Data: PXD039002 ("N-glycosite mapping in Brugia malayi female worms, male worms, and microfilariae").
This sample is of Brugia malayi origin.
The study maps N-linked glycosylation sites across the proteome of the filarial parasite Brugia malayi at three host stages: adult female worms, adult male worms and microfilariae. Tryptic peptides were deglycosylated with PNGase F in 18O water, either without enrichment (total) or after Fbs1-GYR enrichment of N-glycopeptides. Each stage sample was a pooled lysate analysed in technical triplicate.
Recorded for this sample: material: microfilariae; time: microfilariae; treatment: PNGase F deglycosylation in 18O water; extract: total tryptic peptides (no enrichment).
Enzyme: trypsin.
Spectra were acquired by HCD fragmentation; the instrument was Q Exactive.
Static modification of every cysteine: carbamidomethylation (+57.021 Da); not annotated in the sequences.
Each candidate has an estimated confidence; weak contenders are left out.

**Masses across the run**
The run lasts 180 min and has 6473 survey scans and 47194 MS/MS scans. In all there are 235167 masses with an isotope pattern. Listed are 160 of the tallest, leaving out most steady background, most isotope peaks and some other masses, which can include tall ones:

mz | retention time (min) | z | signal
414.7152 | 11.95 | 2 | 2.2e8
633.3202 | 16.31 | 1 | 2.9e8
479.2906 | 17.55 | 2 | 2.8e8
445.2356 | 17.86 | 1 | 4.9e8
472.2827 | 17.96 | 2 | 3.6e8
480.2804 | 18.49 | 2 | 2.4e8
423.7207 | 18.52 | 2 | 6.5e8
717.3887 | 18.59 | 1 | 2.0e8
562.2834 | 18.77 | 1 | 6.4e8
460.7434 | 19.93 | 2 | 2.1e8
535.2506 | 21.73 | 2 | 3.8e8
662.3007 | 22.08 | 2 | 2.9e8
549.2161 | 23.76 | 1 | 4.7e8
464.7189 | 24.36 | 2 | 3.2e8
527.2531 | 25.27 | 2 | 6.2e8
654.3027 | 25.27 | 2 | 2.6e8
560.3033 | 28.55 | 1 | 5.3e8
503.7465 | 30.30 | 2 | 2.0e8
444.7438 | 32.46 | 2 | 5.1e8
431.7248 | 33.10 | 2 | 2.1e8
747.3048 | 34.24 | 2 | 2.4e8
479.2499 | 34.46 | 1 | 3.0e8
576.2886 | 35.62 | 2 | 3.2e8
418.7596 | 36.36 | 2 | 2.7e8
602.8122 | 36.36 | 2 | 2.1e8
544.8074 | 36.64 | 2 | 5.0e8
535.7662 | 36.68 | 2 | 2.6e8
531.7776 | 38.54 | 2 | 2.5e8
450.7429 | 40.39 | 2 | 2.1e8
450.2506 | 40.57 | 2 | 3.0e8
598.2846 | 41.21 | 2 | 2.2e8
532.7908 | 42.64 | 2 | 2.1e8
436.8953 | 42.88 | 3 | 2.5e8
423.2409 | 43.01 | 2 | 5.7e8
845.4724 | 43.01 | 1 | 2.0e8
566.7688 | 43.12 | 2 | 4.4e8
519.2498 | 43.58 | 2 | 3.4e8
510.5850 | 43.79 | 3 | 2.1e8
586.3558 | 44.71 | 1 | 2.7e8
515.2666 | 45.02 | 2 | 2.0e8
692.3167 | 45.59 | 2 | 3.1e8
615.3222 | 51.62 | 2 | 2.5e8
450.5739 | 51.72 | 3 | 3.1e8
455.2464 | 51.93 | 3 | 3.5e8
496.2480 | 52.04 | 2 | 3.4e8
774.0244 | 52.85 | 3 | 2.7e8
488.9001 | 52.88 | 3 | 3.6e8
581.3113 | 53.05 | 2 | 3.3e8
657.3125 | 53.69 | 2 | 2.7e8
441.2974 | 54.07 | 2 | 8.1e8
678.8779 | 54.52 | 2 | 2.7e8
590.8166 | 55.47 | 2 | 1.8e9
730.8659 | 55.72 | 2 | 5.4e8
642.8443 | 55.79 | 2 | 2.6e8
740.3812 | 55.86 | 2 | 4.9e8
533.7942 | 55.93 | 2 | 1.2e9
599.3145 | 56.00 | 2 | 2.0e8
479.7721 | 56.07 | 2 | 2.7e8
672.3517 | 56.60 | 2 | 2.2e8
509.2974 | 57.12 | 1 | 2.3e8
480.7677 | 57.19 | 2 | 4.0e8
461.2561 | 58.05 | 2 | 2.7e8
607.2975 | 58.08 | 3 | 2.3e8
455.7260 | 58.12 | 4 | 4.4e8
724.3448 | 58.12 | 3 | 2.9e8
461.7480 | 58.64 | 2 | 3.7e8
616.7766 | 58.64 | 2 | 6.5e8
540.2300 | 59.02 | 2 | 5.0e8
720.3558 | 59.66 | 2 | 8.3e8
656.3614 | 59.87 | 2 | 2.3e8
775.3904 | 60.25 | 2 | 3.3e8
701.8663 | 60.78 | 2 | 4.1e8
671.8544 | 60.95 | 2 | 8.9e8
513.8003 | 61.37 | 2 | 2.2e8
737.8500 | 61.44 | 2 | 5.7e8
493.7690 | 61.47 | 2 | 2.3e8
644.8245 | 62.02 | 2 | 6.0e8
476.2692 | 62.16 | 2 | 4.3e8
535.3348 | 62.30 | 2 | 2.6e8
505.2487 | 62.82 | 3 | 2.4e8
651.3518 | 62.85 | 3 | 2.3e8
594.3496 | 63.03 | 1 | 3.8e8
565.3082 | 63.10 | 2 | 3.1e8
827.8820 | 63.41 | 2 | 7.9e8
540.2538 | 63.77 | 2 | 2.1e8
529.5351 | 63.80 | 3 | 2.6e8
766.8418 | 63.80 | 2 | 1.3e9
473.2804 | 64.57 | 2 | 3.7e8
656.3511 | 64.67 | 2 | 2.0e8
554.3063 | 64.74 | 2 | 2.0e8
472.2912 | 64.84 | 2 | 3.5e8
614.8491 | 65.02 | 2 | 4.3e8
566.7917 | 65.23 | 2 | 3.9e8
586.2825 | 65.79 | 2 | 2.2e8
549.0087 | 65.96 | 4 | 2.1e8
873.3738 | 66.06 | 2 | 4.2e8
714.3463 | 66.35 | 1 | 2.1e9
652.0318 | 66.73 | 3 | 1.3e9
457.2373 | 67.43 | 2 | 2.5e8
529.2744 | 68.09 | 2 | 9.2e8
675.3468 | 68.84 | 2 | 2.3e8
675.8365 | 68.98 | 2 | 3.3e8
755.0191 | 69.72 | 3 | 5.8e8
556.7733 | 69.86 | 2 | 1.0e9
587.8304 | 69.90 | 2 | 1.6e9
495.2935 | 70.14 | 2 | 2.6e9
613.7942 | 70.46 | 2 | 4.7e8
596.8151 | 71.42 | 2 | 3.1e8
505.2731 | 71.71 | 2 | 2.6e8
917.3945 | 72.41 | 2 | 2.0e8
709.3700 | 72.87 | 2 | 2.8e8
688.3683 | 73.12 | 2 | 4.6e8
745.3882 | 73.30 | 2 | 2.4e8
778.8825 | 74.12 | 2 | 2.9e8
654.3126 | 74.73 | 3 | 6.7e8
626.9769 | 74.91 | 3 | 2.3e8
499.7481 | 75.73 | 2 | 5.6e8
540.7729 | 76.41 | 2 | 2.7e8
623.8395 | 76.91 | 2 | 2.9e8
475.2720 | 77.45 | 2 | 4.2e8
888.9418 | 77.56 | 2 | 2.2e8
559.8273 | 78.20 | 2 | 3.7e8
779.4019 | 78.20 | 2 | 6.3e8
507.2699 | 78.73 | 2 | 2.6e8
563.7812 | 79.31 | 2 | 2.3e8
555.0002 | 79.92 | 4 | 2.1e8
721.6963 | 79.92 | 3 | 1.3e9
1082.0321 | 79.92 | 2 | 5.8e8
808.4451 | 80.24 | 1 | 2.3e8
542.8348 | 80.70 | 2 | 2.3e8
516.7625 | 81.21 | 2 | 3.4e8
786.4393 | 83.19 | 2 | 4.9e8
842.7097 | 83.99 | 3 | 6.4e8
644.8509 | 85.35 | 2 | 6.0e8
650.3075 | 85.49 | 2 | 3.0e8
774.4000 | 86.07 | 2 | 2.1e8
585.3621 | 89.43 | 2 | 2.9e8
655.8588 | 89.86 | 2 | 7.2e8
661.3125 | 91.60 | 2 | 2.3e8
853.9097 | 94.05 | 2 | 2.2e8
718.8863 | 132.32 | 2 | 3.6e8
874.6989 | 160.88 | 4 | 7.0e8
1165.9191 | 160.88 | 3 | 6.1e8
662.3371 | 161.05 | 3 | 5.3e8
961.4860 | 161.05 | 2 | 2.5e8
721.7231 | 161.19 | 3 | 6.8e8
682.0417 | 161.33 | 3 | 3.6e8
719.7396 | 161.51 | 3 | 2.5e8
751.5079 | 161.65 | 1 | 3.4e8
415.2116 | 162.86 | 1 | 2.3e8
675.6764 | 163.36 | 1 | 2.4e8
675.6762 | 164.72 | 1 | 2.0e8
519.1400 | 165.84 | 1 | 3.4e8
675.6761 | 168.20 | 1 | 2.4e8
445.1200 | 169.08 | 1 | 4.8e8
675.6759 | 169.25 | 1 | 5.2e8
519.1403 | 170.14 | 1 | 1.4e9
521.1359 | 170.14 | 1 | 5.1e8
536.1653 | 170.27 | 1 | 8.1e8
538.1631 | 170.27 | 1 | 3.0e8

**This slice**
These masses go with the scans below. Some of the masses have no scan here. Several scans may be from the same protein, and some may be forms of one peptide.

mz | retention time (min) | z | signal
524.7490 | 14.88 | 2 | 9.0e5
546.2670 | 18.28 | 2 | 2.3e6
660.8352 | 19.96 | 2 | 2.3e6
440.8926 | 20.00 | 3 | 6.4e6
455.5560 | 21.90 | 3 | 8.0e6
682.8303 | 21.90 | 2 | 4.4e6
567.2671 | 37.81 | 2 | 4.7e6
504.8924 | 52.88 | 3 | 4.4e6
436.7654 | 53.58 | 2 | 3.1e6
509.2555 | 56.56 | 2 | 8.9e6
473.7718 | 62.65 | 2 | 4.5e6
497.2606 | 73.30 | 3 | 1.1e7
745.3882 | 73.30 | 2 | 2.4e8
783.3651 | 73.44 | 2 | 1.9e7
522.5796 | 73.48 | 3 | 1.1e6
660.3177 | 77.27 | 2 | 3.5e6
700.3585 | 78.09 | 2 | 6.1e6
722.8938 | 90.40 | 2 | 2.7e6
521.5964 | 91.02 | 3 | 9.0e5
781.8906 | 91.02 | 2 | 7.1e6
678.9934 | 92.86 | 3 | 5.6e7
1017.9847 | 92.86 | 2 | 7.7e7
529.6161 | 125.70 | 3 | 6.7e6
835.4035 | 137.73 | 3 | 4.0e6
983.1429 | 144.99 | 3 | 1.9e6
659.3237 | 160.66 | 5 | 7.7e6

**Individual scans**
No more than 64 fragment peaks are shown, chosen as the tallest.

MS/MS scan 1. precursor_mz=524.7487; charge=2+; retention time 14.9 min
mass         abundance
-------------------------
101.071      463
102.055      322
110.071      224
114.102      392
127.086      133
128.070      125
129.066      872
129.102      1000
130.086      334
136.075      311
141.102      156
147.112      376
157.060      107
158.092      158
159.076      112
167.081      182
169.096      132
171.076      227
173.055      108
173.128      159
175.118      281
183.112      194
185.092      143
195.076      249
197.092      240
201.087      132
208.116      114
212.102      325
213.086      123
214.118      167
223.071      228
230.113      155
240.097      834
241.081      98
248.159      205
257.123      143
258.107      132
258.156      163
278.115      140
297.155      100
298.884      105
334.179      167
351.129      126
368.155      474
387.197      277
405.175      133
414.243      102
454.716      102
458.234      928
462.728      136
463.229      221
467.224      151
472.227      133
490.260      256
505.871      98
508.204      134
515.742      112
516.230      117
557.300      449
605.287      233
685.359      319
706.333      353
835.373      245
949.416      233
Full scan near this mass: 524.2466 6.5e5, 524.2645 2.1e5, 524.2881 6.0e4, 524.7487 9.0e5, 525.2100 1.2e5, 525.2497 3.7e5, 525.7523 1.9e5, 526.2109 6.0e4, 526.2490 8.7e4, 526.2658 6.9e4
Labelled peaks:
m/z 147.112: y1 +K
m/z 248.159: y2 +T
m/z 490.260: y5 +GGQ
m/z 605.287: y6 +D
m/z 706.333: y7 +T
m/z 835.373: y8 +E
m/z 949.416: y9 +N
m/z 214.118: b2 +VN
m/z 129.102: y1-H2O
m/z 130.086: y1-NH3
m/z 197.092: b2-NH3
m/z 515.742: parent-H2O^2
m/z 516.230: parent-NH3^2
m/z 101.071: imm. Q
m/z 102.055: imm. E
Top hit: VNETDGGQTK - 0.99

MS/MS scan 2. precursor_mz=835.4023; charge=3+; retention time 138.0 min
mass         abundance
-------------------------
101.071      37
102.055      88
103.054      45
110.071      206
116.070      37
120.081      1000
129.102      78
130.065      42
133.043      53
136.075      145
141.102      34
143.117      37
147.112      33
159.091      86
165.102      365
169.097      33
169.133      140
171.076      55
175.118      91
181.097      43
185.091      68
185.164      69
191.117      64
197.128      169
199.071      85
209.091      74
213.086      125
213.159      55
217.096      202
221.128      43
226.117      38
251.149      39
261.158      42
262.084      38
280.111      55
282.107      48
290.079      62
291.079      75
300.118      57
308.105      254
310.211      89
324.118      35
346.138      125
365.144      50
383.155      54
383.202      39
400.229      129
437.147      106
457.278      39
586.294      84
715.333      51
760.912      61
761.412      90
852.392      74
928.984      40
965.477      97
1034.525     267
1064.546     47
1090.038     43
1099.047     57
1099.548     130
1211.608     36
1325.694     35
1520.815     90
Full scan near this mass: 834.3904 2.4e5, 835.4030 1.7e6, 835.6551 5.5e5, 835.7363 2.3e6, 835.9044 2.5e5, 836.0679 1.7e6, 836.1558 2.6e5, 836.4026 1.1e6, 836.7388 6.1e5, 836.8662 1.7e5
Labelled peaks:
m/z 175.118: y1 +R
m/z 400.229: y3 +PQ
m/z 586.294: y5 +GE
m/z 715.333: y6 +E
m/z 852.392: y7 +H
m/z 965.477: y8 +L
m/z 1064.546: y9 +V
m/z 1211.608: y10 +F
m/z 1520.815: y13 +PVL
m/z 760.912: y13^2
m/z 1034.525: y18^2
m/z 1099.047: y19^2 +E
m/z 308.105: b2 +FC
m/z 437.147: b3 +E
m/z 383.202: y3-NH3
m/z 1090.038: y19-H2O^2
m/z 280.111: a2
m/z 169.133: internal PV-CO
m/z 185.091: internal PD-CO
m/z 185.164: internal VL-CO
m/z 197.128: internal PV
m/z 213.086: internal PD
m/z 213.159: internal VL
m/z 226.117: internal PQ
m/z 251.149: internal LH
m/z 261.158: internal LF
m/z 262.084: internal CE-CO
m/z 282.107: internal PDS-H2O
m/z 290.079: internal CE
m/z 300.118: internal PDS
m/z 310.211: internal PVL
m/z 457.278: internal FPVL
m/z 101.071: imm. Q
m/z 102.055: imm. E
m/z 110.071: imm. H
m/z 120.081: imm. F
m/z 133.043: imm. C(cam)
m/z 761.412: y13^2+i
m/z 1099.548: y19^2+i
Top hit: FCEPDSTFPVLFVLHEGEPQR - 0.99

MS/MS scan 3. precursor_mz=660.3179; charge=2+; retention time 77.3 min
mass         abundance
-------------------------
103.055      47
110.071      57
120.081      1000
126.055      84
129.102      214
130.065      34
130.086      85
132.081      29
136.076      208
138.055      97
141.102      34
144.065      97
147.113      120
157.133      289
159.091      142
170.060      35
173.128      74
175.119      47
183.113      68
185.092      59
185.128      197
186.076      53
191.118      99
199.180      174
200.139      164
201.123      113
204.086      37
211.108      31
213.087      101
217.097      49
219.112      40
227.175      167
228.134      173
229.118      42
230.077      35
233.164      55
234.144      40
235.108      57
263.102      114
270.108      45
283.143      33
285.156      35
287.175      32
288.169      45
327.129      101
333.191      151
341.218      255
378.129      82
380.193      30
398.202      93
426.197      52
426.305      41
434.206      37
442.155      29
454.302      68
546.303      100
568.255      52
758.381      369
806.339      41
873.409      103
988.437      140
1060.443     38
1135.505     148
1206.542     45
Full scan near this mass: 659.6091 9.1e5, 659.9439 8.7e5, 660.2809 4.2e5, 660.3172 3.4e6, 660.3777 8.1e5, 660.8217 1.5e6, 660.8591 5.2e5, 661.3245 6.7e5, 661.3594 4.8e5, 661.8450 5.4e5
Labelled peaks:
m/z 147.113: y1 +K
m/z 333.191: y2 +W
m/z 546.303: y5 +GGV
m/z 758.381: y7 +PD
m/z 873.409: y8 +D
m/z 988.437: y9 +D
m/z 1135.505: y10 +F
m/z 568.255: y10^2
m/z 1206.542: y11 +A
m/z 185.128: b2 +LA
m/z 129.102: y1-H2O
m/z 130.086: y1-NH3
m/z 157.133: a2
m/z 185.092: internal DP-CO
m/z 191.118: internal AF-CO
m/z 213.087: internal DP
m/z 219.112: internal AF
m/z 230.077: internal DGG
m/z 235.108: internal FD-CO
m/z 263.102: internal FD
m/z 270.108: internal PDG
m/z 327.129: internal PDGG
m/z 378.129: internal FDD
m/z 426.197: internal PDGGV
m/z 120.081: imm. F
m/z 159.091: imm. W
Top hit: LAFDDPDGGVWK - 0.99

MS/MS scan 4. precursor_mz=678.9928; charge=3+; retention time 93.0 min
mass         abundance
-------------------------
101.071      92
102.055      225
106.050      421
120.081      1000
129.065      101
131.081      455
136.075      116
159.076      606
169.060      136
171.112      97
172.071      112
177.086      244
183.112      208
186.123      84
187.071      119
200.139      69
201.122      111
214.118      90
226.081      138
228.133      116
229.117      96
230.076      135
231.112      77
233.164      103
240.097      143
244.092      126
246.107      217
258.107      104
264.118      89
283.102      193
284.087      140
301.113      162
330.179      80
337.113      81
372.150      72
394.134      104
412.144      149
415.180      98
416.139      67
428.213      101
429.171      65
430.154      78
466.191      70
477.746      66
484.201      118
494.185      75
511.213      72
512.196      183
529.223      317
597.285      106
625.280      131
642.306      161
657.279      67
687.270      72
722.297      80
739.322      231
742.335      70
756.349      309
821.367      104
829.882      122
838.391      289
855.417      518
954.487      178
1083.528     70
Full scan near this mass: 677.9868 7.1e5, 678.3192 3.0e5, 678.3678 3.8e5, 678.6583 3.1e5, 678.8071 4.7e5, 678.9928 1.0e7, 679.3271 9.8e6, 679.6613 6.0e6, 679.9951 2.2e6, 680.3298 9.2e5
Labelled peaks:
m/z 106.050: y1 +S
m/z 177.086: y2 +A
m/z 264.118: y3 +S
m/z 171.112: b2 +LG
m/z 415.180: b4 +ED
m/z 529.223: b5 +N
m/z 642.306: b6 +I
m/z 756.349: b7 +N
m/z 855.417: b8 +V
m/z 954.487: b9 +V
m/z 1083.528: b10 +E
m/z 159.076: y2-H2O
m/z 246.107: y3-H2O
m/z 511.213: b5-H2O
m/z 512.196: b5-NH3
m/z 625.280: b6-NH3
m/z 739.322: b7-NH3
m/z 838.391: b8-NH3
m/z 169.060: internal GE-H2O
m/z 172.071: internal GN
m/z 183.112: internal IS-H2O
m/z 186.123: internal NV-CO
m/z 187.071: internal GE
m/z 200.139: internal NI-CO
m/z 201.122: internal IS
m/z 214.118: internal NV
m/z 226.081: internal NE-H2O
m/z 228.133: internal NI
m/z 229.117: internal VE
m/z 230.076: internal DN
m/z 240.097: internal EQ-H2O
m/z 244.092: internal NE
m/z 258.107: internal EQ
m/z 283.102: internal EGN-H2O
m/z 301.113: internal EGN
m/z 372.150: internal NEQ
m/z 416.139: internal GEDN
m/z 429.171: internal GNEQ
m/z 430.154: internal EGNE
m/z 101.071: imm. Q
m/z 102.055: imm. E
m/z 120.081: imm. F
Top hit: LGEDNINVVEGNEQFISAS - 0.99

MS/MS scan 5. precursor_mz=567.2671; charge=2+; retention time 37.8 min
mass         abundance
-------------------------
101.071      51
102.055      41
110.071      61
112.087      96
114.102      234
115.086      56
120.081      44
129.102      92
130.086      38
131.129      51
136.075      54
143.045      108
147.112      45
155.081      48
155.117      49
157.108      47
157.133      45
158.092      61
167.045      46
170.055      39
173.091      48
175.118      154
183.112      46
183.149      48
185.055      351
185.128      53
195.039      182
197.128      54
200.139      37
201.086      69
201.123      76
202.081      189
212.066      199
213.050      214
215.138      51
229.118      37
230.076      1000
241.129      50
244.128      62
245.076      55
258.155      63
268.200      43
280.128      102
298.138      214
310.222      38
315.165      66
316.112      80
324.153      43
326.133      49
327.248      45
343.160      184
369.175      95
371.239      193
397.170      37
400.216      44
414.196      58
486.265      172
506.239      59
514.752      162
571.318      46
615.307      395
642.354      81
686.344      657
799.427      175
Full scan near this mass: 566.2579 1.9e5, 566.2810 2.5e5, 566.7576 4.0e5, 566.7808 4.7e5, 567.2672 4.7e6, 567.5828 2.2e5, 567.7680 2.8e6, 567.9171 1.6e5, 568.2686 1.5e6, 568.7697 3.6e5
Labelled peaks: none
Top hit: unidentified

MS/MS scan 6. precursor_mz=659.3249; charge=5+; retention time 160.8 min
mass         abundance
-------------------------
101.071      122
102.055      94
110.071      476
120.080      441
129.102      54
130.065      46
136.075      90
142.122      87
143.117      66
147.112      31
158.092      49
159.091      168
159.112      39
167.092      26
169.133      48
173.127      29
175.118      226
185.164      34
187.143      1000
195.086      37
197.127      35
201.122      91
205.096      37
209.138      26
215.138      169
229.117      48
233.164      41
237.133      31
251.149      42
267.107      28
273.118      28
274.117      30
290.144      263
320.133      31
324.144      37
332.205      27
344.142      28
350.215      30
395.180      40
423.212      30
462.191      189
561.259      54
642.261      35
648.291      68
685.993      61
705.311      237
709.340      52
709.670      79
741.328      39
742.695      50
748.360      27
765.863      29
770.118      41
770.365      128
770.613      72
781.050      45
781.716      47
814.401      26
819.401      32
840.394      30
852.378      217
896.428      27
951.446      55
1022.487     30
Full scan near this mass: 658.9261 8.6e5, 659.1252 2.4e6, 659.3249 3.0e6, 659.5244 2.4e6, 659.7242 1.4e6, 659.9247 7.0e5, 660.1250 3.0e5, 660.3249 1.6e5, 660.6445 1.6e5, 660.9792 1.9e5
Labelled peaks: none
Top hit: no peptide assigned

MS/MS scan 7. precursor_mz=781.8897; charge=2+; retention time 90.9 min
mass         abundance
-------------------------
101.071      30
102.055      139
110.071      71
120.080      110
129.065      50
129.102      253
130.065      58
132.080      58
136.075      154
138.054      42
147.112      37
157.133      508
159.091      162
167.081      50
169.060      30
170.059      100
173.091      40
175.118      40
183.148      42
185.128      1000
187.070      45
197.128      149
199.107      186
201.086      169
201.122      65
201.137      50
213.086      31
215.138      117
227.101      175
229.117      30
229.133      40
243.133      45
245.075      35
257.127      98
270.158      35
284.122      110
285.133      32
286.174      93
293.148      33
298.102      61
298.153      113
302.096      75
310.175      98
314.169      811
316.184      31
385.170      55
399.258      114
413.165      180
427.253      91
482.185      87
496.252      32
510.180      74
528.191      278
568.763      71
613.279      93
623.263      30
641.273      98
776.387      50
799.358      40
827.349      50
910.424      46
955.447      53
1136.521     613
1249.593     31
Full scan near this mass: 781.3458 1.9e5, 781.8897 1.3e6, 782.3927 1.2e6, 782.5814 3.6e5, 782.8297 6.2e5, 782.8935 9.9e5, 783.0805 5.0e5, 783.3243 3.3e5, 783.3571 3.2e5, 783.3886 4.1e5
Labelled peaks:
m/z 310.175: y2 +KY
m/z 496.252: y3 +W
m/z 910.424: y7
m/z 1136.521: y9 +PE
m/z 568.763: y9^2
m/z 1249.593: y10 +I
m/z 185.128: b2 +IA
m/z 314.169: b3 +E
m/z 427.253: b4 +I
m/z 293.148: y2-NH3
m/z 157.133: a2
m/z 286.174: a3
m/z 399.258: a4
m/z 169.060: internal EG-H2O
m/z 173.091: internal AE-CO
m/z 187.070: internal EG
m/z 199.107: internal PE-CO
m/z 201.086: internal AE
m/z 201.122: internal DI-CO
m/z 215.138: internal EI-CO
m/z 227.101: internal PE
m/z 229.117: internal DI
m/z 243.133: internal EI
m/z 245.075: internal ED
m/z 284.122: internal PEG
m/z 302.096: internal GED
m/z 413.165: internal PEGE
m/z 528.191: internal PEGED
m/z 641.273: internal PEGEDI
m/z 102.055: imm. E
m/z 136.075: imm. Y
m/z 159.091: imm. W
Top hit: IAEIPEGEDIWKY - 0.99

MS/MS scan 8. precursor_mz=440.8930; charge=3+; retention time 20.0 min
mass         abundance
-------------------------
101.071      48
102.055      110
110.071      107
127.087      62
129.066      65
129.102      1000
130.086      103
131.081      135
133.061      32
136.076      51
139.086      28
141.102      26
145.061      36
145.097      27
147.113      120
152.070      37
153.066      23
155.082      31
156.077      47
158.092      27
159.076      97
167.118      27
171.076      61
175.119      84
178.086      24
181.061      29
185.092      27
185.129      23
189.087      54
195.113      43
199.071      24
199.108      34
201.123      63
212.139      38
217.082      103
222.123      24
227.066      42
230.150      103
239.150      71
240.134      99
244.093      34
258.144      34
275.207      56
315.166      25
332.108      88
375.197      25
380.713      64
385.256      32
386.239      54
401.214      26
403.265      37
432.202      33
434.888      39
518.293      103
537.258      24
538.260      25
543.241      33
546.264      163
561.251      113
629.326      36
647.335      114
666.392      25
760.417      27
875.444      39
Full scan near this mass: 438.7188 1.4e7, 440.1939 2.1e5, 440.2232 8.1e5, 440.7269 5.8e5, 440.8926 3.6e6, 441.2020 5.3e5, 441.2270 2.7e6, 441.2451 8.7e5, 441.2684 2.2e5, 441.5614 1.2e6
Labelled peaks:
m/z 147.113: y1 +K
m/z 275.207: y2 +K
m/z 403.265: y3 +Q
m/z 518.293: y4 +D
m/z 647.335: y5 +E
m/z 760.417: y6 +L
m/z 380.713: y6^2
m/z 875.444: y7 +D
m/z 546.264: y9^2 +TD
m/z 230.150: b2 +TK
m/z 561.251: b5 +TDD
m/z 129.102: y1-H2O
m/z 130.086: y1-NH3
m/z 385.256: y3-H2O
m/z 386.239: y3-NH3
m/z 629.326: y5-H2O
m/z 315.166: y5-H2O^2
m/z 537.258: y9-H2O^2
m/z 212.139: b2-H2O
m/z 543.241: b5-H2O
m/z 434.888: parent-H2O^3
m/z 332.108: internal TDD
m/z 101.071: imm. Q
m/z 102.055: imm. E
Top hit: TKTDDLEDQKK - 0.99

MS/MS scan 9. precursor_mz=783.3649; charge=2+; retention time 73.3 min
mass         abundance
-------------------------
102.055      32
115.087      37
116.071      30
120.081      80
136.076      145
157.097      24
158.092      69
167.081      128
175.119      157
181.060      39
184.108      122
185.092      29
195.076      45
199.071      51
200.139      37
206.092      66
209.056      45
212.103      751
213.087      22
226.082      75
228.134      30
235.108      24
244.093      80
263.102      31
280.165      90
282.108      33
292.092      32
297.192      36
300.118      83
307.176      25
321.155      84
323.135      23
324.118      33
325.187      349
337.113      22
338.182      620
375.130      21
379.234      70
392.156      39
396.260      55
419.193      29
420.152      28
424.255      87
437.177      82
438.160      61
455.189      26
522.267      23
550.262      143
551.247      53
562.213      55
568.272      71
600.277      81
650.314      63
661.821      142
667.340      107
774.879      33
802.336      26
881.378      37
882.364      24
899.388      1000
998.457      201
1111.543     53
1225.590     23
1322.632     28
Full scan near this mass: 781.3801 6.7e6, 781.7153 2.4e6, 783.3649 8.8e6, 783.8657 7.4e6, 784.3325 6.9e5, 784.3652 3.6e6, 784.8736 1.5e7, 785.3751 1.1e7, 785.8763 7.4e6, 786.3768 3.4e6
Labelled peaks:
m/z 175.119: y1 +R
m/z 338.182: y2 +Y
m/z 600.277: y4 +FD
m/z 802.336: y6 +SD
m/z 899.388: y7 +P
m/z 998.457: y8 +V
m/z 1111.543: y9 +L
m/z 1225.590: y10 +N
m/z 1322.632: y11 +P
m/z 661.821: y11^2
m/z 244.093: b2 +EN
m/z 455.189: b4 +PN
m/z 568.272: b5 +L
m/z 667.340: b6 +V
m/z 158.092: y1-NH3
m/z 321.155: y2-NH3
m/z 881.378: y7-H2O
m/z 882.364: y7-NH3
m/z 226.082: b2-H2O
m/z 323.135: b3-H2O
m/z 324.118: b3-NH3
m/z 437.177: b4-H2O
m/z 438.160: b4-NH3
m/z 550.262: b5-H2O
m/z 551.247: b5-NH3
m/z 650.314: b6-NH3
m/z 102.055: a1
m/z 157.097: internal PS-CO
m/z 167.081: internal PS-H2O
m/z 184.108: internal NP-CO
m/z 185.092: internal PS
m/z 200.139: internal NL-CO
m/z 212.103: internal NP
m/z 228.134: internal NL
m/z 235.108: internal DF-CO
m/z 263.102: internal DF
m/z 282.108: internal PSD-H2O
m/z 300.118: internal PSD
m/z 325.187: internal PNL
m/z 424.255: internal PNLV
m/z 562.213: internal PSDFD
m/z 120.081: imm. F
m/z 136.076: imm. Y
Top hit: ENPNLVPSDFDYR - 0.99

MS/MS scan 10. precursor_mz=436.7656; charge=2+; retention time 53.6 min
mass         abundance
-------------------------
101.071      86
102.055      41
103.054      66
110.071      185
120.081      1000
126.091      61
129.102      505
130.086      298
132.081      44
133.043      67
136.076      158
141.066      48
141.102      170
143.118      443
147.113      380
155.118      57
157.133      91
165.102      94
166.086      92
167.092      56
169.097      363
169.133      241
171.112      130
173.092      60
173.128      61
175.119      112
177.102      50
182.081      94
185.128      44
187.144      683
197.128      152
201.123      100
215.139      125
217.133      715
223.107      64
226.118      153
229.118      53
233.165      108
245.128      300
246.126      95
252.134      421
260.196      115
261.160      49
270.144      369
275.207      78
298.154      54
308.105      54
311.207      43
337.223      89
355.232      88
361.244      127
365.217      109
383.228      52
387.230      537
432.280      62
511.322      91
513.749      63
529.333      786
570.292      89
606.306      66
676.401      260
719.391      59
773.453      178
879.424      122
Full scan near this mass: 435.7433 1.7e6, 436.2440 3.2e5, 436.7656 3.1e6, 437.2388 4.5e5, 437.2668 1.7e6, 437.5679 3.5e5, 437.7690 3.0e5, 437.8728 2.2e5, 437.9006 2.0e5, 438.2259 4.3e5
Labelled peaks:
m/z 147.113: y1 +K
m/z 260.196: y2 +I
m/z 361.244: y3 +T
m/z 432.280: y4 +A
m/z 529.333: y5 +P
m/z 676.401: y6 +F
m/z 773.453: y7 +P
m/z 387.230: y7^2
m/z 197.128: b2 +VP
m/z 129.102: y1-H2O
m/z 130.086: y1-NH3
m/z 511.322: y5-H2O
m/z 169.133: a2
m/z 252.134: internal PAT-H2O
m/z 270.144: internal PAT
m/z 383.228: internal PATI
m/z 120.081: imm. F
Top hit: VPFPATIK - 0.99

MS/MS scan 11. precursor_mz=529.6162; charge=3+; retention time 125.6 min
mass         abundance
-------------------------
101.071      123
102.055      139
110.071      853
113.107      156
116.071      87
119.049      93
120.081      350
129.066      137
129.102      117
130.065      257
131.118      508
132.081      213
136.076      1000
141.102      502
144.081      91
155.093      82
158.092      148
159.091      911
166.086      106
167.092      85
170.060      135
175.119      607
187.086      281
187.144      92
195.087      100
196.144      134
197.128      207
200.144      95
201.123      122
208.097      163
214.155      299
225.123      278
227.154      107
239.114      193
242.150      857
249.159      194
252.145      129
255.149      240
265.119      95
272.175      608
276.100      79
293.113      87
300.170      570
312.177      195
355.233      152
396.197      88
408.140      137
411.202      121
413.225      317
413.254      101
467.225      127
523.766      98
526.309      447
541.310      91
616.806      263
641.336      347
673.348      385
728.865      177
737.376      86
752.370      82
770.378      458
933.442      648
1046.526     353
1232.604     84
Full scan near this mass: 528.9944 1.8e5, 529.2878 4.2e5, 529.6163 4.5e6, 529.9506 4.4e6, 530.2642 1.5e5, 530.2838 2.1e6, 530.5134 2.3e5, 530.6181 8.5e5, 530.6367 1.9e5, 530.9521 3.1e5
Labelled peaks:
m/z 175.119: y1 +R
m/z 312.177: y2 +H
m/z 413.225: y3 +T
m/z 526.309: y4 +I
m/z 641.336: y5 +D
m/z 770.378: y6 +E
m/z 933.442: y7 +Y
m/z 467.225: y7^2
m/z 1046.526: y8 +L
m/z 523.766: y8^2
m/z 1232.604: y9 +W
m/z 616.806: y9^2
m/z 673.348: y10^2 +I
m/z 737.376: y11^2 +Q
m/z 242.150: b2 +IQ
m/z 355.233: b3 +I
m/z 541.310: b4 +W
m/z 158.092: y1-NH3
m/z 396.197: y3-NH3
m/z 752.370: y6-H2O
m/z 728.865: y11-NH3^2
m/z 225.123: b2-NH3
m/z 214.155: a2
m/z 239.114: internal TH
m/z 265.119: internal YE-CO
m/z 272.175: internal IW-CO
m/z 293.113: internal YE
m/z 300.170: internal IW
m/z 408.140: internal YED
m/z 413.254: internal IWL
m/z 101.071: imm. Q
m/z 102.055: imm. E
m/z 110.071: imm. H
m/z 136.076: imm. Y
m/z 159.091: imm. W
Top hit: IQIWLYEDITHR - 0.99

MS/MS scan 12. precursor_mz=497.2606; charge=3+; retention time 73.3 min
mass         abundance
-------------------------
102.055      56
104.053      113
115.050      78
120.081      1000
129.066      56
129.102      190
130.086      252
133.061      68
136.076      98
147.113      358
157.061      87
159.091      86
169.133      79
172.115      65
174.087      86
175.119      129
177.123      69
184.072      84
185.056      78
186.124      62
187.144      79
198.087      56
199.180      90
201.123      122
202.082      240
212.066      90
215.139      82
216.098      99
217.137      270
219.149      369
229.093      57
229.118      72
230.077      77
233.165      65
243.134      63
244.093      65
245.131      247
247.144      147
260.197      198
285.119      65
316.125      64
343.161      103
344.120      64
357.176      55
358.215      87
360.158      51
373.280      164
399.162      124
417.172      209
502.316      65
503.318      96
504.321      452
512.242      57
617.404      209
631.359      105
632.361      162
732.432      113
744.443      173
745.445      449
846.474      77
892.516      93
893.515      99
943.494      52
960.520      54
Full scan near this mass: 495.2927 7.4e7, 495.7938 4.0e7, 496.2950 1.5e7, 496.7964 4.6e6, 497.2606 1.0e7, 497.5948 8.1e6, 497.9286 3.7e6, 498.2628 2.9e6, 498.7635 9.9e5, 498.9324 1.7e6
Labelled peaks:
m/z 147.113: y1 +K
m/z 260.197: y2 +I
m/z 373.280: y3 +L
m/z 187.144: y3^2
m/z 504.321: y4 +M
m/z 617.404: y5 +I
m/z 732.432: y6 +D
m/z 846.474: y7 +N
m/z 960.520: y8 +N
m/z 202.082: b2 +NS
m/z 316.125: b3 +N
m/z 417.172: b4 +T
m/z 129.102: y1-H2O
m/z 130.086: y1-NH3
m/z 943.494: y8-NH3
m/z 184.072: b2-H2O
m/z 185.056: b2-NH3
m/z 399.162: b4-H2O
m/z 512.242: b5-H2O
m/z 174.087: a2
m/z 343.161: internal NDI
m/z 344.120: internal NND
m/z 358.215: internal IML
m/z 360.158: internal DIM
m/z 104.053: imm. M
Top hit: NSNTLNNDIMLIK - 0.99

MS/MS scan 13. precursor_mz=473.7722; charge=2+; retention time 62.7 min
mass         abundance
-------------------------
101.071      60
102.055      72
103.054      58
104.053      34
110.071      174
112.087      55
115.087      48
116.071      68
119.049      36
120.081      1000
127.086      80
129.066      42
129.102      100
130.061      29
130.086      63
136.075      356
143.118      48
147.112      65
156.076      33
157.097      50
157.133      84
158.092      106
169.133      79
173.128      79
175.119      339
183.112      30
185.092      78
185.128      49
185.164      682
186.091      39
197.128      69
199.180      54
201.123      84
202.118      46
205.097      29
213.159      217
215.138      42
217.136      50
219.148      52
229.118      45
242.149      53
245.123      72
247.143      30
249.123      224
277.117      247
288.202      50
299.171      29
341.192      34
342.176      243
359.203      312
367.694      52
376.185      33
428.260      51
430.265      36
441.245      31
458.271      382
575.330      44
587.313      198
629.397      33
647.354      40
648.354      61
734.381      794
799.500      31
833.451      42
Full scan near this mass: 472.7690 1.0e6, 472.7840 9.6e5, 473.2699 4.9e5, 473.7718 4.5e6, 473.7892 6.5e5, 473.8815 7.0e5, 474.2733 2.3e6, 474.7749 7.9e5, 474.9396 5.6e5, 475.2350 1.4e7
Labelled peaks:
m/z 175.119: y1 +R
m/z 359.203: y3 +PS
m/z 458.271: y4 +V
m/z 587.313: y5 +E
m/z 734.381: y6 +F
m/z 367.694: y6^2
m/z 833.451: y7 +V
m/z 213.159: b2 +LV
m/z 158.092: y1-NH3
m/z 245.123: y2-NH3
m/z 341.192: y3-H2O
m/z 342.176: y3-NH3
m/z 441.245: y4-NH3
m/z 185.164: a2
m/z 157.097: internal PS-CO
m/z 169.133: internal VP-CO
m/z 185.092: internal PS
m/z 197.128: internal VP
m/z 201.123: internal EV-CO
m/z 219.148: internal VF-CO
m/z 229.118: internal EV
m/z 247.143: internal VF
m/z 249.123: internal FE-CO
m/z 277.117: internal FE
m/z 376.185: internal VFE
m/z 102.055: imm. E
m/z 112.087: imm. R-NH3
m/z 120.081: imm. F
Top hit: LVFEVPSR - 0.99

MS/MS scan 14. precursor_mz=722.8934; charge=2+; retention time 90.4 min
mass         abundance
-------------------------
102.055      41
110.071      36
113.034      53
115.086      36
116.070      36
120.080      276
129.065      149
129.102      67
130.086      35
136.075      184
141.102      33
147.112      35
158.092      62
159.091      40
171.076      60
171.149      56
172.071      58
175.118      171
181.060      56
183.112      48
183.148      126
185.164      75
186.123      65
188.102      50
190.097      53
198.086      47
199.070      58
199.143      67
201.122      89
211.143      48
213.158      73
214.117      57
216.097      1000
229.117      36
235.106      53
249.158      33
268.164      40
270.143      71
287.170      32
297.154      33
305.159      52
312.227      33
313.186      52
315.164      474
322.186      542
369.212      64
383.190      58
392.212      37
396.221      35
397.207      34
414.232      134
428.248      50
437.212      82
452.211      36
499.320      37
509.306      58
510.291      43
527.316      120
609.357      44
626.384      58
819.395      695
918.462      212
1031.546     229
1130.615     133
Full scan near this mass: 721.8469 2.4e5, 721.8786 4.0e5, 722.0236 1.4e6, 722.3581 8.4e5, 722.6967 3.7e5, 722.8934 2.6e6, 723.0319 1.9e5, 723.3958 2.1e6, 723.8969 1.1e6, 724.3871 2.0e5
Labelled peaks:
m/z 175.118: y1 +R
m/z 322.186: y2 +F
m/z 437.212: y3 +D
m/z 819.395: y7
m/z 918.462: y8 +V
m/z 1031.546: y9 +L
m/z 1130.615: y10 +V
m/z 216.097: b2 +TN
m/z 315.164: b3 +V
m/z 414.232: b4 +V
m/z 527.316: b5 +L
m/z 626.384: b6 +V
m/z 158.092: y1-NH3
m/z 305.159: y2-NH3
m/z 198.086: b2-H2O
m/z 199.070: b2-NH3
m/z 297.154: b3-H2O
m/z 396.221: b4-H2O
m/z 397.207: b4-NH3
m/z 509.306: b5-H2O
m/z 510.291: b5-NH3
m/z 609.357: b6-NH3
m/z 188.102: a2
m/z 287.170: a3
m/z 499.320: a5
m/z 171.149: internal VV-CO
m/z 183.148: internal PL-CO
m/z 185.164: internal VL-CO
m/z 186.123: internal NV-CO
m/z 199.143: internal VV
m/z 211.143: internal PL
m/z 213.158: internal VL
m/z 214.117: internal NV
m/z 268.164: internal PLG
m/z 312.227: internal VVL
m/z 313.186: internal NVV
m/z 383.190: internal PLGD
m/z 120.080: imm. F
Top hit: TNVVLVPLGDDFR - 0.99

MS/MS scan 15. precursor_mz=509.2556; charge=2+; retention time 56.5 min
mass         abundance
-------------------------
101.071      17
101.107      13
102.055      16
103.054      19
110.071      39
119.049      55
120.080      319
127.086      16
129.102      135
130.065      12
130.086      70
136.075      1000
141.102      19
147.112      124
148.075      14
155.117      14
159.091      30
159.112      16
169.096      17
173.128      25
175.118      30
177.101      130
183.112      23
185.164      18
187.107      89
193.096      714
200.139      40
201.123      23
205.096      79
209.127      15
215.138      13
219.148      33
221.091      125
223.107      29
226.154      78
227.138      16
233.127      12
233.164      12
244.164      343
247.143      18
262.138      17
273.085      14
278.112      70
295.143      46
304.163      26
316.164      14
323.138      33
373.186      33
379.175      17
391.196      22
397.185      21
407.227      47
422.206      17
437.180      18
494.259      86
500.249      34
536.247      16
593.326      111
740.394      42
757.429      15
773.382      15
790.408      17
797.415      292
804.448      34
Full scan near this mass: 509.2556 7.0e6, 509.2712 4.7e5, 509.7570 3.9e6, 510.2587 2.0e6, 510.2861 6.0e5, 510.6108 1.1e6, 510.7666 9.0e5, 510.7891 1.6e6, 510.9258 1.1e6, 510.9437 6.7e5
Labelled peaks:
m/z 147.112: y1 +K
m/z 244.164: y2 +P
m/z 407.227: y3 +Y
m/z 494.259: y4 +S
m/z 593.326: y5 +V
m/z 740.394: y6 +F
m/z 797.415: y7 +G
m/z 221.091: b2 +GY
m/z 278.112: b3 +G
m/z 129.102: y1-H2O
m/z 130.086: y1-NH3
m/z 226.154: y2-H2O
m/z 227.138: y2-NH3
m/z 193.096: a2
m/z 500.249: parent-H2O^2
m/z 159.112: internal VS-CO
m/z 169.096: internal VS-H2O
m/z 177.101: internal GF-CO
m/z 187.107: internal VS
m/z 205.096: internal GF
m/z 219.148: internal FV-CO
m/z 247.143: internal FV
m/z 304.163: internal GFV
m/z 391.196: internal GFVS
m/z 101.107: imm. K
m/z 120.080: imm. F
m/z 136.075: imm. Y
Top hit: GYGFVSYPK - 0.99

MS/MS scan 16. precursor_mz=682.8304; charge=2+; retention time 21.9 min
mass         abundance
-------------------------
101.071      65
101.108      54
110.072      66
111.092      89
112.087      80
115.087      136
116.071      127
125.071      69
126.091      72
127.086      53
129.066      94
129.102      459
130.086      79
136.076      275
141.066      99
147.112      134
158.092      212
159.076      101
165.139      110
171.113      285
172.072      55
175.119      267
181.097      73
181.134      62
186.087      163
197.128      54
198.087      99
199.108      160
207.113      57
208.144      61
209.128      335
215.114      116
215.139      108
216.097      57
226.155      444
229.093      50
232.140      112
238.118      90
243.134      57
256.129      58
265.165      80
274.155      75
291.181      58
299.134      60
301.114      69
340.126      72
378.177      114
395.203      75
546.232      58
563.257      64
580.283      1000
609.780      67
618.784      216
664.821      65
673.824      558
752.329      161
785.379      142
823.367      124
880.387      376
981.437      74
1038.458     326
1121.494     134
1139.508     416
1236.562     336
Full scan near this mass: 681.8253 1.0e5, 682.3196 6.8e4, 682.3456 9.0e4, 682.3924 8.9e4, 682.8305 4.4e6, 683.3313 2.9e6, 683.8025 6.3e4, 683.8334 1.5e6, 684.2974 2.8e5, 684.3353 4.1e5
Labelled peaks:
m/z 175.119: y1 +R
m/z 232.140: y2 +G
m/z 395.203: y3 +Y
m/z 580.283: y5 +GQ
m/z 752.329: y7 +GD
m/z 823.367: y8 +A
m/z 880.387: y9 +G
m/z 981.437: y10 +T
m/z 1038.458: y11 +G
m/z 1139.508: y12 +T
m/z 1236.562: y13 +P
m/z 618.784: y13^2
m/z 226.155: b2 +KP
m/z 785.379: b9
m/z 158.092: y1-NH3
m/z 215.114: y2-NH3
m/z 378.177: y3-NH3
m/z 563.257: y5-NH3
m/z 1121.494: y12-H2O
m/z 609.780: y13-H2O^2
m/z 208.144: b2-H2O
m/z 209.128: b2-NH3
m/z 101.108: a1
m/z 673.824: parent-H2O^2
m/z 129.066: internal GA
m/z 141.066: internal TG-H2O
m/z 159.076: internal TG
m/z 171.113: internal PT-CO
m/z 181.097: internal PT-H2O
m/z 186.087: internal GQ
m/z 198.087: internal GTG-H2O
m/z 199.108: internal PT
m/z 216.097: internal GTG
m/z 238.118: internal PTG-H2O
m/z 256.129: internal PTG
m/z 301.114: internal DGQ
m/z 101.071: imm. Q
m/z 112.087: imm. R-NH3
m/z 136.076: imm. Y
Top hit: KPTGTGAGDGQYGR - 0.99

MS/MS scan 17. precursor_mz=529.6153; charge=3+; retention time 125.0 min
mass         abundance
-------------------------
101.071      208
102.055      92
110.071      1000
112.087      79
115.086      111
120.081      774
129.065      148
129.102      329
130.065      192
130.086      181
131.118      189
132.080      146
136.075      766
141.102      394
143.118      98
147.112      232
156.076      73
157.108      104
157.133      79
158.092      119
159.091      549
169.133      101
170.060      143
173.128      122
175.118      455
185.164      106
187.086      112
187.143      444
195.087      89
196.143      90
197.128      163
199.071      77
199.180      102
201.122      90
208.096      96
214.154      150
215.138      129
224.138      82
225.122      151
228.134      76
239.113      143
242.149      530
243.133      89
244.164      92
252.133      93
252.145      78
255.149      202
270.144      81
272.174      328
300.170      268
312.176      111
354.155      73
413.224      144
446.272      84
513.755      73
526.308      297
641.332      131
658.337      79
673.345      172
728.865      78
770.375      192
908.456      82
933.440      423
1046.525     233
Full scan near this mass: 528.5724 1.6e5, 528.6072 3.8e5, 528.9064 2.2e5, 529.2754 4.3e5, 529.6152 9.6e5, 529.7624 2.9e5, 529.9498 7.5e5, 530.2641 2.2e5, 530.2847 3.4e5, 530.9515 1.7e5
Same precursor as scan 11. The peaks in common include scan 11's y2, y3, y4, y5, y6, y7, y8 and y10^2.
Labelled peaks:
m/z 175.118: y1 +R
m/z 312.176: y2 +H
m/z 413.224: y3 +T
m/z 526.308: y4 +I
m/z 641.332: y5 +D
m/z 770.375: y6 +E
m/z 933.440: y7 +Y
m/z 1046.525: y8 +L
m/z 673.345: y10^2 +IW
m/z 242.149: b2 +IQ
m/z 157.108: y1-H2O
m/z 158.092: y1-NH3
m/z 728.865: y11-NH3^2
m/z 224.138: b2-H2O
m/z 225.122: b2-NH3
m/z 214.154: a2
m/z 187.143: internal IT-CO
m/z 197.128: internal IT-H2O
m/z 215.138: internal IT
m/z 239.113: internal TH
m/z 272.174: internal IW-CO
m/z 300.170: internal IW
m/z 101.071: imm. Q
m/z 102.055: imm. E
m/z 110.071: imm. H
m/z 112.087: imm. R-NH3
m/z 136.075: imm. Y
m/z 159.091: imm. W
Top hit: IQIWLYEDITHR - 0.99

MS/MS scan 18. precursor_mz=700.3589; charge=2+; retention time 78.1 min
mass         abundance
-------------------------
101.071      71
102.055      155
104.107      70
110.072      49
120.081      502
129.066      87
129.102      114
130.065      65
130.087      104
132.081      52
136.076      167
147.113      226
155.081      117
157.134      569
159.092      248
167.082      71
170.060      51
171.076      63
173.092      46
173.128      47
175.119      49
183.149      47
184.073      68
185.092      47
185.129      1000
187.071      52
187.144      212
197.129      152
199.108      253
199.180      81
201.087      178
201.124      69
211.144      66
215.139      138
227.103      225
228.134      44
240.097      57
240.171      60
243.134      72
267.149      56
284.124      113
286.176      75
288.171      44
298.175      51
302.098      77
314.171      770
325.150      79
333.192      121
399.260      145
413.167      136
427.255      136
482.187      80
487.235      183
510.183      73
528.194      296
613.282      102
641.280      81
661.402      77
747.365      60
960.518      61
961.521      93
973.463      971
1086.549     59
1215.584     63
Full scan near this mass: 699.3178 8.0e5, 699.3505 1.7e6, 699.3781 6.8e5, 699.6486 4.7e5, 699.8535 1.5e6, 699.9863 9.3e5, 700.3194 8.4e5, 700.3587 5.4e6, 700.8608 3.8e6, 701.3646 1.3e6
Against scan 7, this peptide measures about 163.06 Da lighter. Recurring here: that scan's b2, b3 and b4. Moved by the same mass, divided by the ion's charge: scan 7's y2 to 147.113 (y1 here), y3 to 333.192 (y2 here), y7 to 747.365 (y6 here), y9 to 973.463 (y8 here), y9^2 to 487.235 (y8^2 here).
Labelled peaks:
m/z 147.113: y1 +K
m/z 333.192: y2 +W
m/z 747.365: y6
m/z 973.463: y8 +PE
m/z 487.235: y8^2
m/z 1086.549: y9 +I
m/z 1215.584: y10 +E
m/z 185.129: b2 +IA
m/z 314.171: b3 +E
m/z 427.255: b4 +I
m/z 129.102: y1-H2O
m/z 130.087: y1-NH3
m/z 157.134: a2
m/z 286.176: a3
m/z 399.260: a4
m/z 173.092: internal AE-CO
m/z 183.149: internal IP-CO
m/z 187.071: internal EG
m/z 199.108: internal PE-CO
m/z 201.087: internal AE
m/z 211.144: internal IP
m/z 215.139: internal EI-CO
m/z 227.103: internal PE
m/z 243.134: internal EI
m/z 284.124: internal PEG
m/z 302.098: internal GED
m/z 413.167: internal PEGE
m/z 528.194: internal PEGED
m/z 641.280: internal PEGEDI
m/z 102.055: imm. E
m/z 159.092: imm. W
Top hit: IAEIPEGEDIWK - 0.99

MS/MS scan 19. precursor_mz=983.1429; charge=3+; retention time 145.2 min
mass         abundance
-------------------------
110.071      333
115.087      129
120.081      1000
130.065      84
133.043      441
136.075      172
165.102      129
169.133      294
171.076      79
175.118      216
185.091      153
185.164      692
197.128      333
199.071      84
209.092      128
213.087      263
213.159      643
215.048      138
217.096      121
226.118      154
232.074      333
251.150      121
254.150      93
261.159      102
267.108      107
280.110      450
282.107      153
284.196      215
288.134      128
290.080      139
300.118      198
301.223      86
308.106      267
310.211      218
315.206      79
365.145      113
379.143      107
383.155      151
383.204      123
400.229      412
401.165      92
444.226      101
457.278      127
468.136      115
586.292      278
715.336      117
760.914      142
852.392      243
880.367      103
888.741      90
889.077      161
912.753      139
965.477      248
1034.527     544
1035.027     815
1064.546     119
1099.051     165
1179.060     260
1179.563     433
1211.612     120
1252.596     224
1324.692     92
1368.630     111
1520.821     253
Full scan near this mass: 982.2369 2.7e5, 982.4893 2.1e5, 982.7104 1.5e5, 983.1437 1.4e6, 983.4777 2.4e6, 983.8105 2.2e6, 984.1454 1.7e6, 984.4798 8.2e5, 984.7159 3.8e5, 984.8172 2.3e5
Compared with scan 2, the neutral mass is about 443.22 Da heavier. Recurring here: that scan's y7, y8, y9, y10, y13, y13^2, y18^2 and y19^2. Shifted by that mass: scan 2's b3 to 880.367 (b7 here).
Labelled peaks:
m/z 175.118: y1 +R
m/z 400.229: y3 +PQ
m/z 586.292: y5 +GE
m/z 715.336: y6 +E
m/z 852.392: y7 +H
m/z 965.477: y8 +L
m/z 1064.546: y9 +V
m/z 1211.612: y10 +F
m/z 1324.692: y11 +L
m/z 1520.821: y13 +PV
m/z 760.914: y13^2
m/z 1034.527: y18^2
m/z 1099.051: y19^2 +E
m/z 1179.060: y20^2 +C
m/z 1252.596: y21^2 +F
m/z 888.741: y22^3 +C
m/z 213.159: b2 +VL
m/z 284.196: b3 +A
m/z 444.226: b4 +C
m/z 880.367: b7 +FCE
m/z 383.204: y3-NH3
m/z 185.164: a2
m/z 169.133: internal PV-CO
m/z 185.091: internal PD-CO
m/z 197.128: internal PV
m/z 213.087: internal PD
m/z 226.118: internal PQ
m/z 232.074: internal AC
m/z 251.150: internal LH
m/z 261.159: internal LF
m/z 267.108: internal HE
m/z 280.110: internal CF-CO
m/z 282.107: internal PDS-H2O
m/z 290.080: internal CE
m/z 300.118: internal PDS
m/z 308.106: internal CF
m/z 310.211: internal PVL
m/z 379.143: internal ACF
m/z 401.165: internal PDST
m/z 457.278: internal FPVL
m/z 468.136: internal CFC
m/z 110.071: imm. H
m/z 120.081: imm. F
m/z 133.043: imm. C(cam)
m/z 889.077: y22^3+i
m/z 1035.027: y18^2+i
m/z 1179.563: y20^2+i
Top hit: VLACFCEPDSTFPVLFVLHEGEPQR - 0.99

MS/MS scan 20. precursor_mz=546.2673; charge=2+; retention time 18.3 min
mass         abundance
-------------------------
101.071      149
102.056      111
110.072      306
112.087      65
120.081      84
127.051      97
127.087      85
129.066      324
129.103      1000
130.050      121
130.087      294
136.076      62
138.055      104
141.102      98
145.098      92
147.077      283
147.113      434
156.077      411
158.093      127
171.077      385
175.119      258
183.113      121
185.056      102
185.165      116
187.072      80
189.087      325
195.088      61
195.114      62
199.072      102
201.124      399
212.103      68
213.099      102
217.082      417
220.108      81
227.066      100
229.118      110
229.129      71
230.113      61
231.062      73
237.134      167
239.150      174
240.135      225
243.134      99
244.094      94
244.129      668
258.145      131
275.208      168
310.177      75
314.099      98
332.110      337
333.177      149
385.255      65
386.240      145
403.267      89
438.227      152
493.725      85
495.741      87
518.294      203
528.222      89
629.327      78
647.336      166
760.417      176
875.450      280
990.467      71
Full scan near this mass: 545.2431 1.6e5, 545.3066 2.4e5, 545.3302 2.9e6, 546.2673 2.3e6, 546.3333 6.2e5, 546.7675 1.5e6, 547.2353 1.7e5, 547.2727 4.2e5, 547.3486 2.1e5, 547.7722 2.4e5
Against scan 8, the neutral mass is about 229.14 Da lighter. The peaks in common include scan 8's y1, y2, y3, y4, y5, y6 and y7. Shifted by that mass: scan 8's b5 to 332.110 (b3 here).
Labelled peaks:
m/z 147.113: y1 +K
m/z 275.208: y2 +K
m/z 403.267: y3 +Q
m/z 518.294: y4 +D
m/z 647.336: y5 +E
m/z 760.417: y6 +L
m/z 875.450: y7 +D
m/z 438.227: y7^2
m/z 990.467: y8 +D
m/z 495.741: y8^2
m/z 217.082: b2 +TD
m/z 332.110: b3 +D
m/z 129.103: y1-H2O
m/z 130.087: y1-NH3
m/z 385.255: y3-H2O
m/z 386.240: y3-NH3
m/z 629.327: y5-H2O
m/z 199.072: b2-H2O
m/z 314.099: b3-H2O
m/z 189.087: a2
m/z 101.071: imm. Q
m/z 102.056: imm. E
Top hit: TDDLEDQKK - 0.90

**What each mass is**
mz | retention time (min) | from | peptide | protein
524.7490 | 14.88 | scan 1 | VNETDGGQTK | Bm8916 (A0A0K0JXG6)
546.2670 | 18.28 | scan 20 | TDDLEDQKK | Uncharacterized protein (A0A4E9FP93)
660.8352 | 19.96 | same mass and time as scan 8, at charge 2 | TKTDDLEDQKK | Uncharacterized protein (A0A4E9FP93)
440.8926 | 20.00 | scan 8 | TKTDDLEDQKK | Uncharacterized protein (A0A4E9FP93)
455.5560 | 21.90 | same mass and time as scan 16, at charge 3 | KPTGTGAGDGQYGR | bma-tiar-2
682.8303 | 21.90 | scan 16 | KPTGTGAGDGQYGR | bma-tiar-2
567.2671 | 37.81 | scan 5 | unlabelled | -
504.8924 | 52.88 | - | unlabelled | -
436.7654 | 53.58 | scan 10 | VPFPATIK | Bm8916 (A0A0K0JXG6)
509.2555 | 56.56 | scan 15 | GYGFVSYPK | bma-tiar-2
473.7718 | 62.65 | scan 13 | LVFEVPSR | Bma-aman-2
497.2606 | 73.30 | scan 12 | NSNTLNNDIMLIK | PRSS1 of Bos taurus, a contaminant
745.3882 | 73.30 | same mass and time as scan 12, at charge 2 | NSNTLNNDIMLIK | PRSS1 of Bos taurus, a contaminant
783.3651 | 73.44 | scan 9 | ENPNLVPSDFDYR | bma-cox-5b
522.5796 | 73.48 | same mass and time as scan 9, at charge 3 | ENPNLVPSDFDYR | bma-cox-5b
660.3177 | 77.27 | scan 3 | LAFDDPDGGVWK | Bma-aman-2
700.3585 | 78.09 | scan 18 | IAEIPEGEDIWK | Bm6424 (A0A0H5SRB8)
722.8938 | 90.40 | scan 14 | TNVVLVPLGDDFR | Bma-aman-2
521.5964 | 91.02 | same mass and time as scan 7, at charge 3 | IAEIPEGEDIWKY | Bm6424 (A0A0H5SRB8)
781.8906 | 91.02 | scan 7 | IAEIPEGEDIWKY | Bm6424 (A0A0H5SRB8)
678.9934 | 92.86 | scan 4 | LGEDNINVVEGNEQFISAS | PRSS1 of Bos taurus, a contaminant
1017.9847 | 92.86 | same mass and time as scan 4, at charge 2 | LGEDNINVVEGNEQFISAS | PRSS1 of Bos taurus, a contaminant
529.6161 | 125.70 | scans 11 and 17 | IQIWLYEDITHR | bma-snr-6
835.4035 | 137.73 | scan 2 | FCEPDSTFPVLFVLHEGEPQR | bma-cox-5b
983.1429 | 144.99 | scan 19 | VLACFCEPDSTFPVLFVLHEGEPQR | bma-cox-5b
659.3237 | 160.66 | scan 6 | unlabelled | -

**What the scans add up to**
- Scans 1 and 10: 2 peptides of Bm8916 (Bm8916, A0A0K0JXG6). These scans cover residues 39-46 and 192-201 of its 302 residues.
- Scans 2, 9 and 19: 3 peptides of BMA-CCO-1 (bma-cox-5b, A0A0J9Y6K2). These scans cover residues 83-120 of its 138 residues.
- Scans 3, 13 and 14: 3 peptides of Alpha-mannosidase (Bma-aman-2, A0A4E9FQD4). These scans cover residues 202-213, 484-496 and 1040-1047 of its 1202 residues.
- Scans 4 and 12: 2 peptides of Serine protease 1 (PRSS1, P00760, Bos taurus), a common contaminant. These scans cover residues 73-91 and 100-112 of its 246 residues.
- Scans 7 and 18: 2 peptides of Bm6424 (Bm6424, A0A0H5SRB8). These scans cover residues 56-68 of its 68 residues.
- Scans 8 and 20: 2 peptides of Uncharacterized protein (Bm11073, A0A4E9FP93). These scans cover residues 133-143 of its 359 residues.
- Scans 15 and 16: 2 peptides of Bm2287 (bma-tiar-2, A0A0H5S701). These scans cover residues 237-245 and 274-287 of its 454 residues.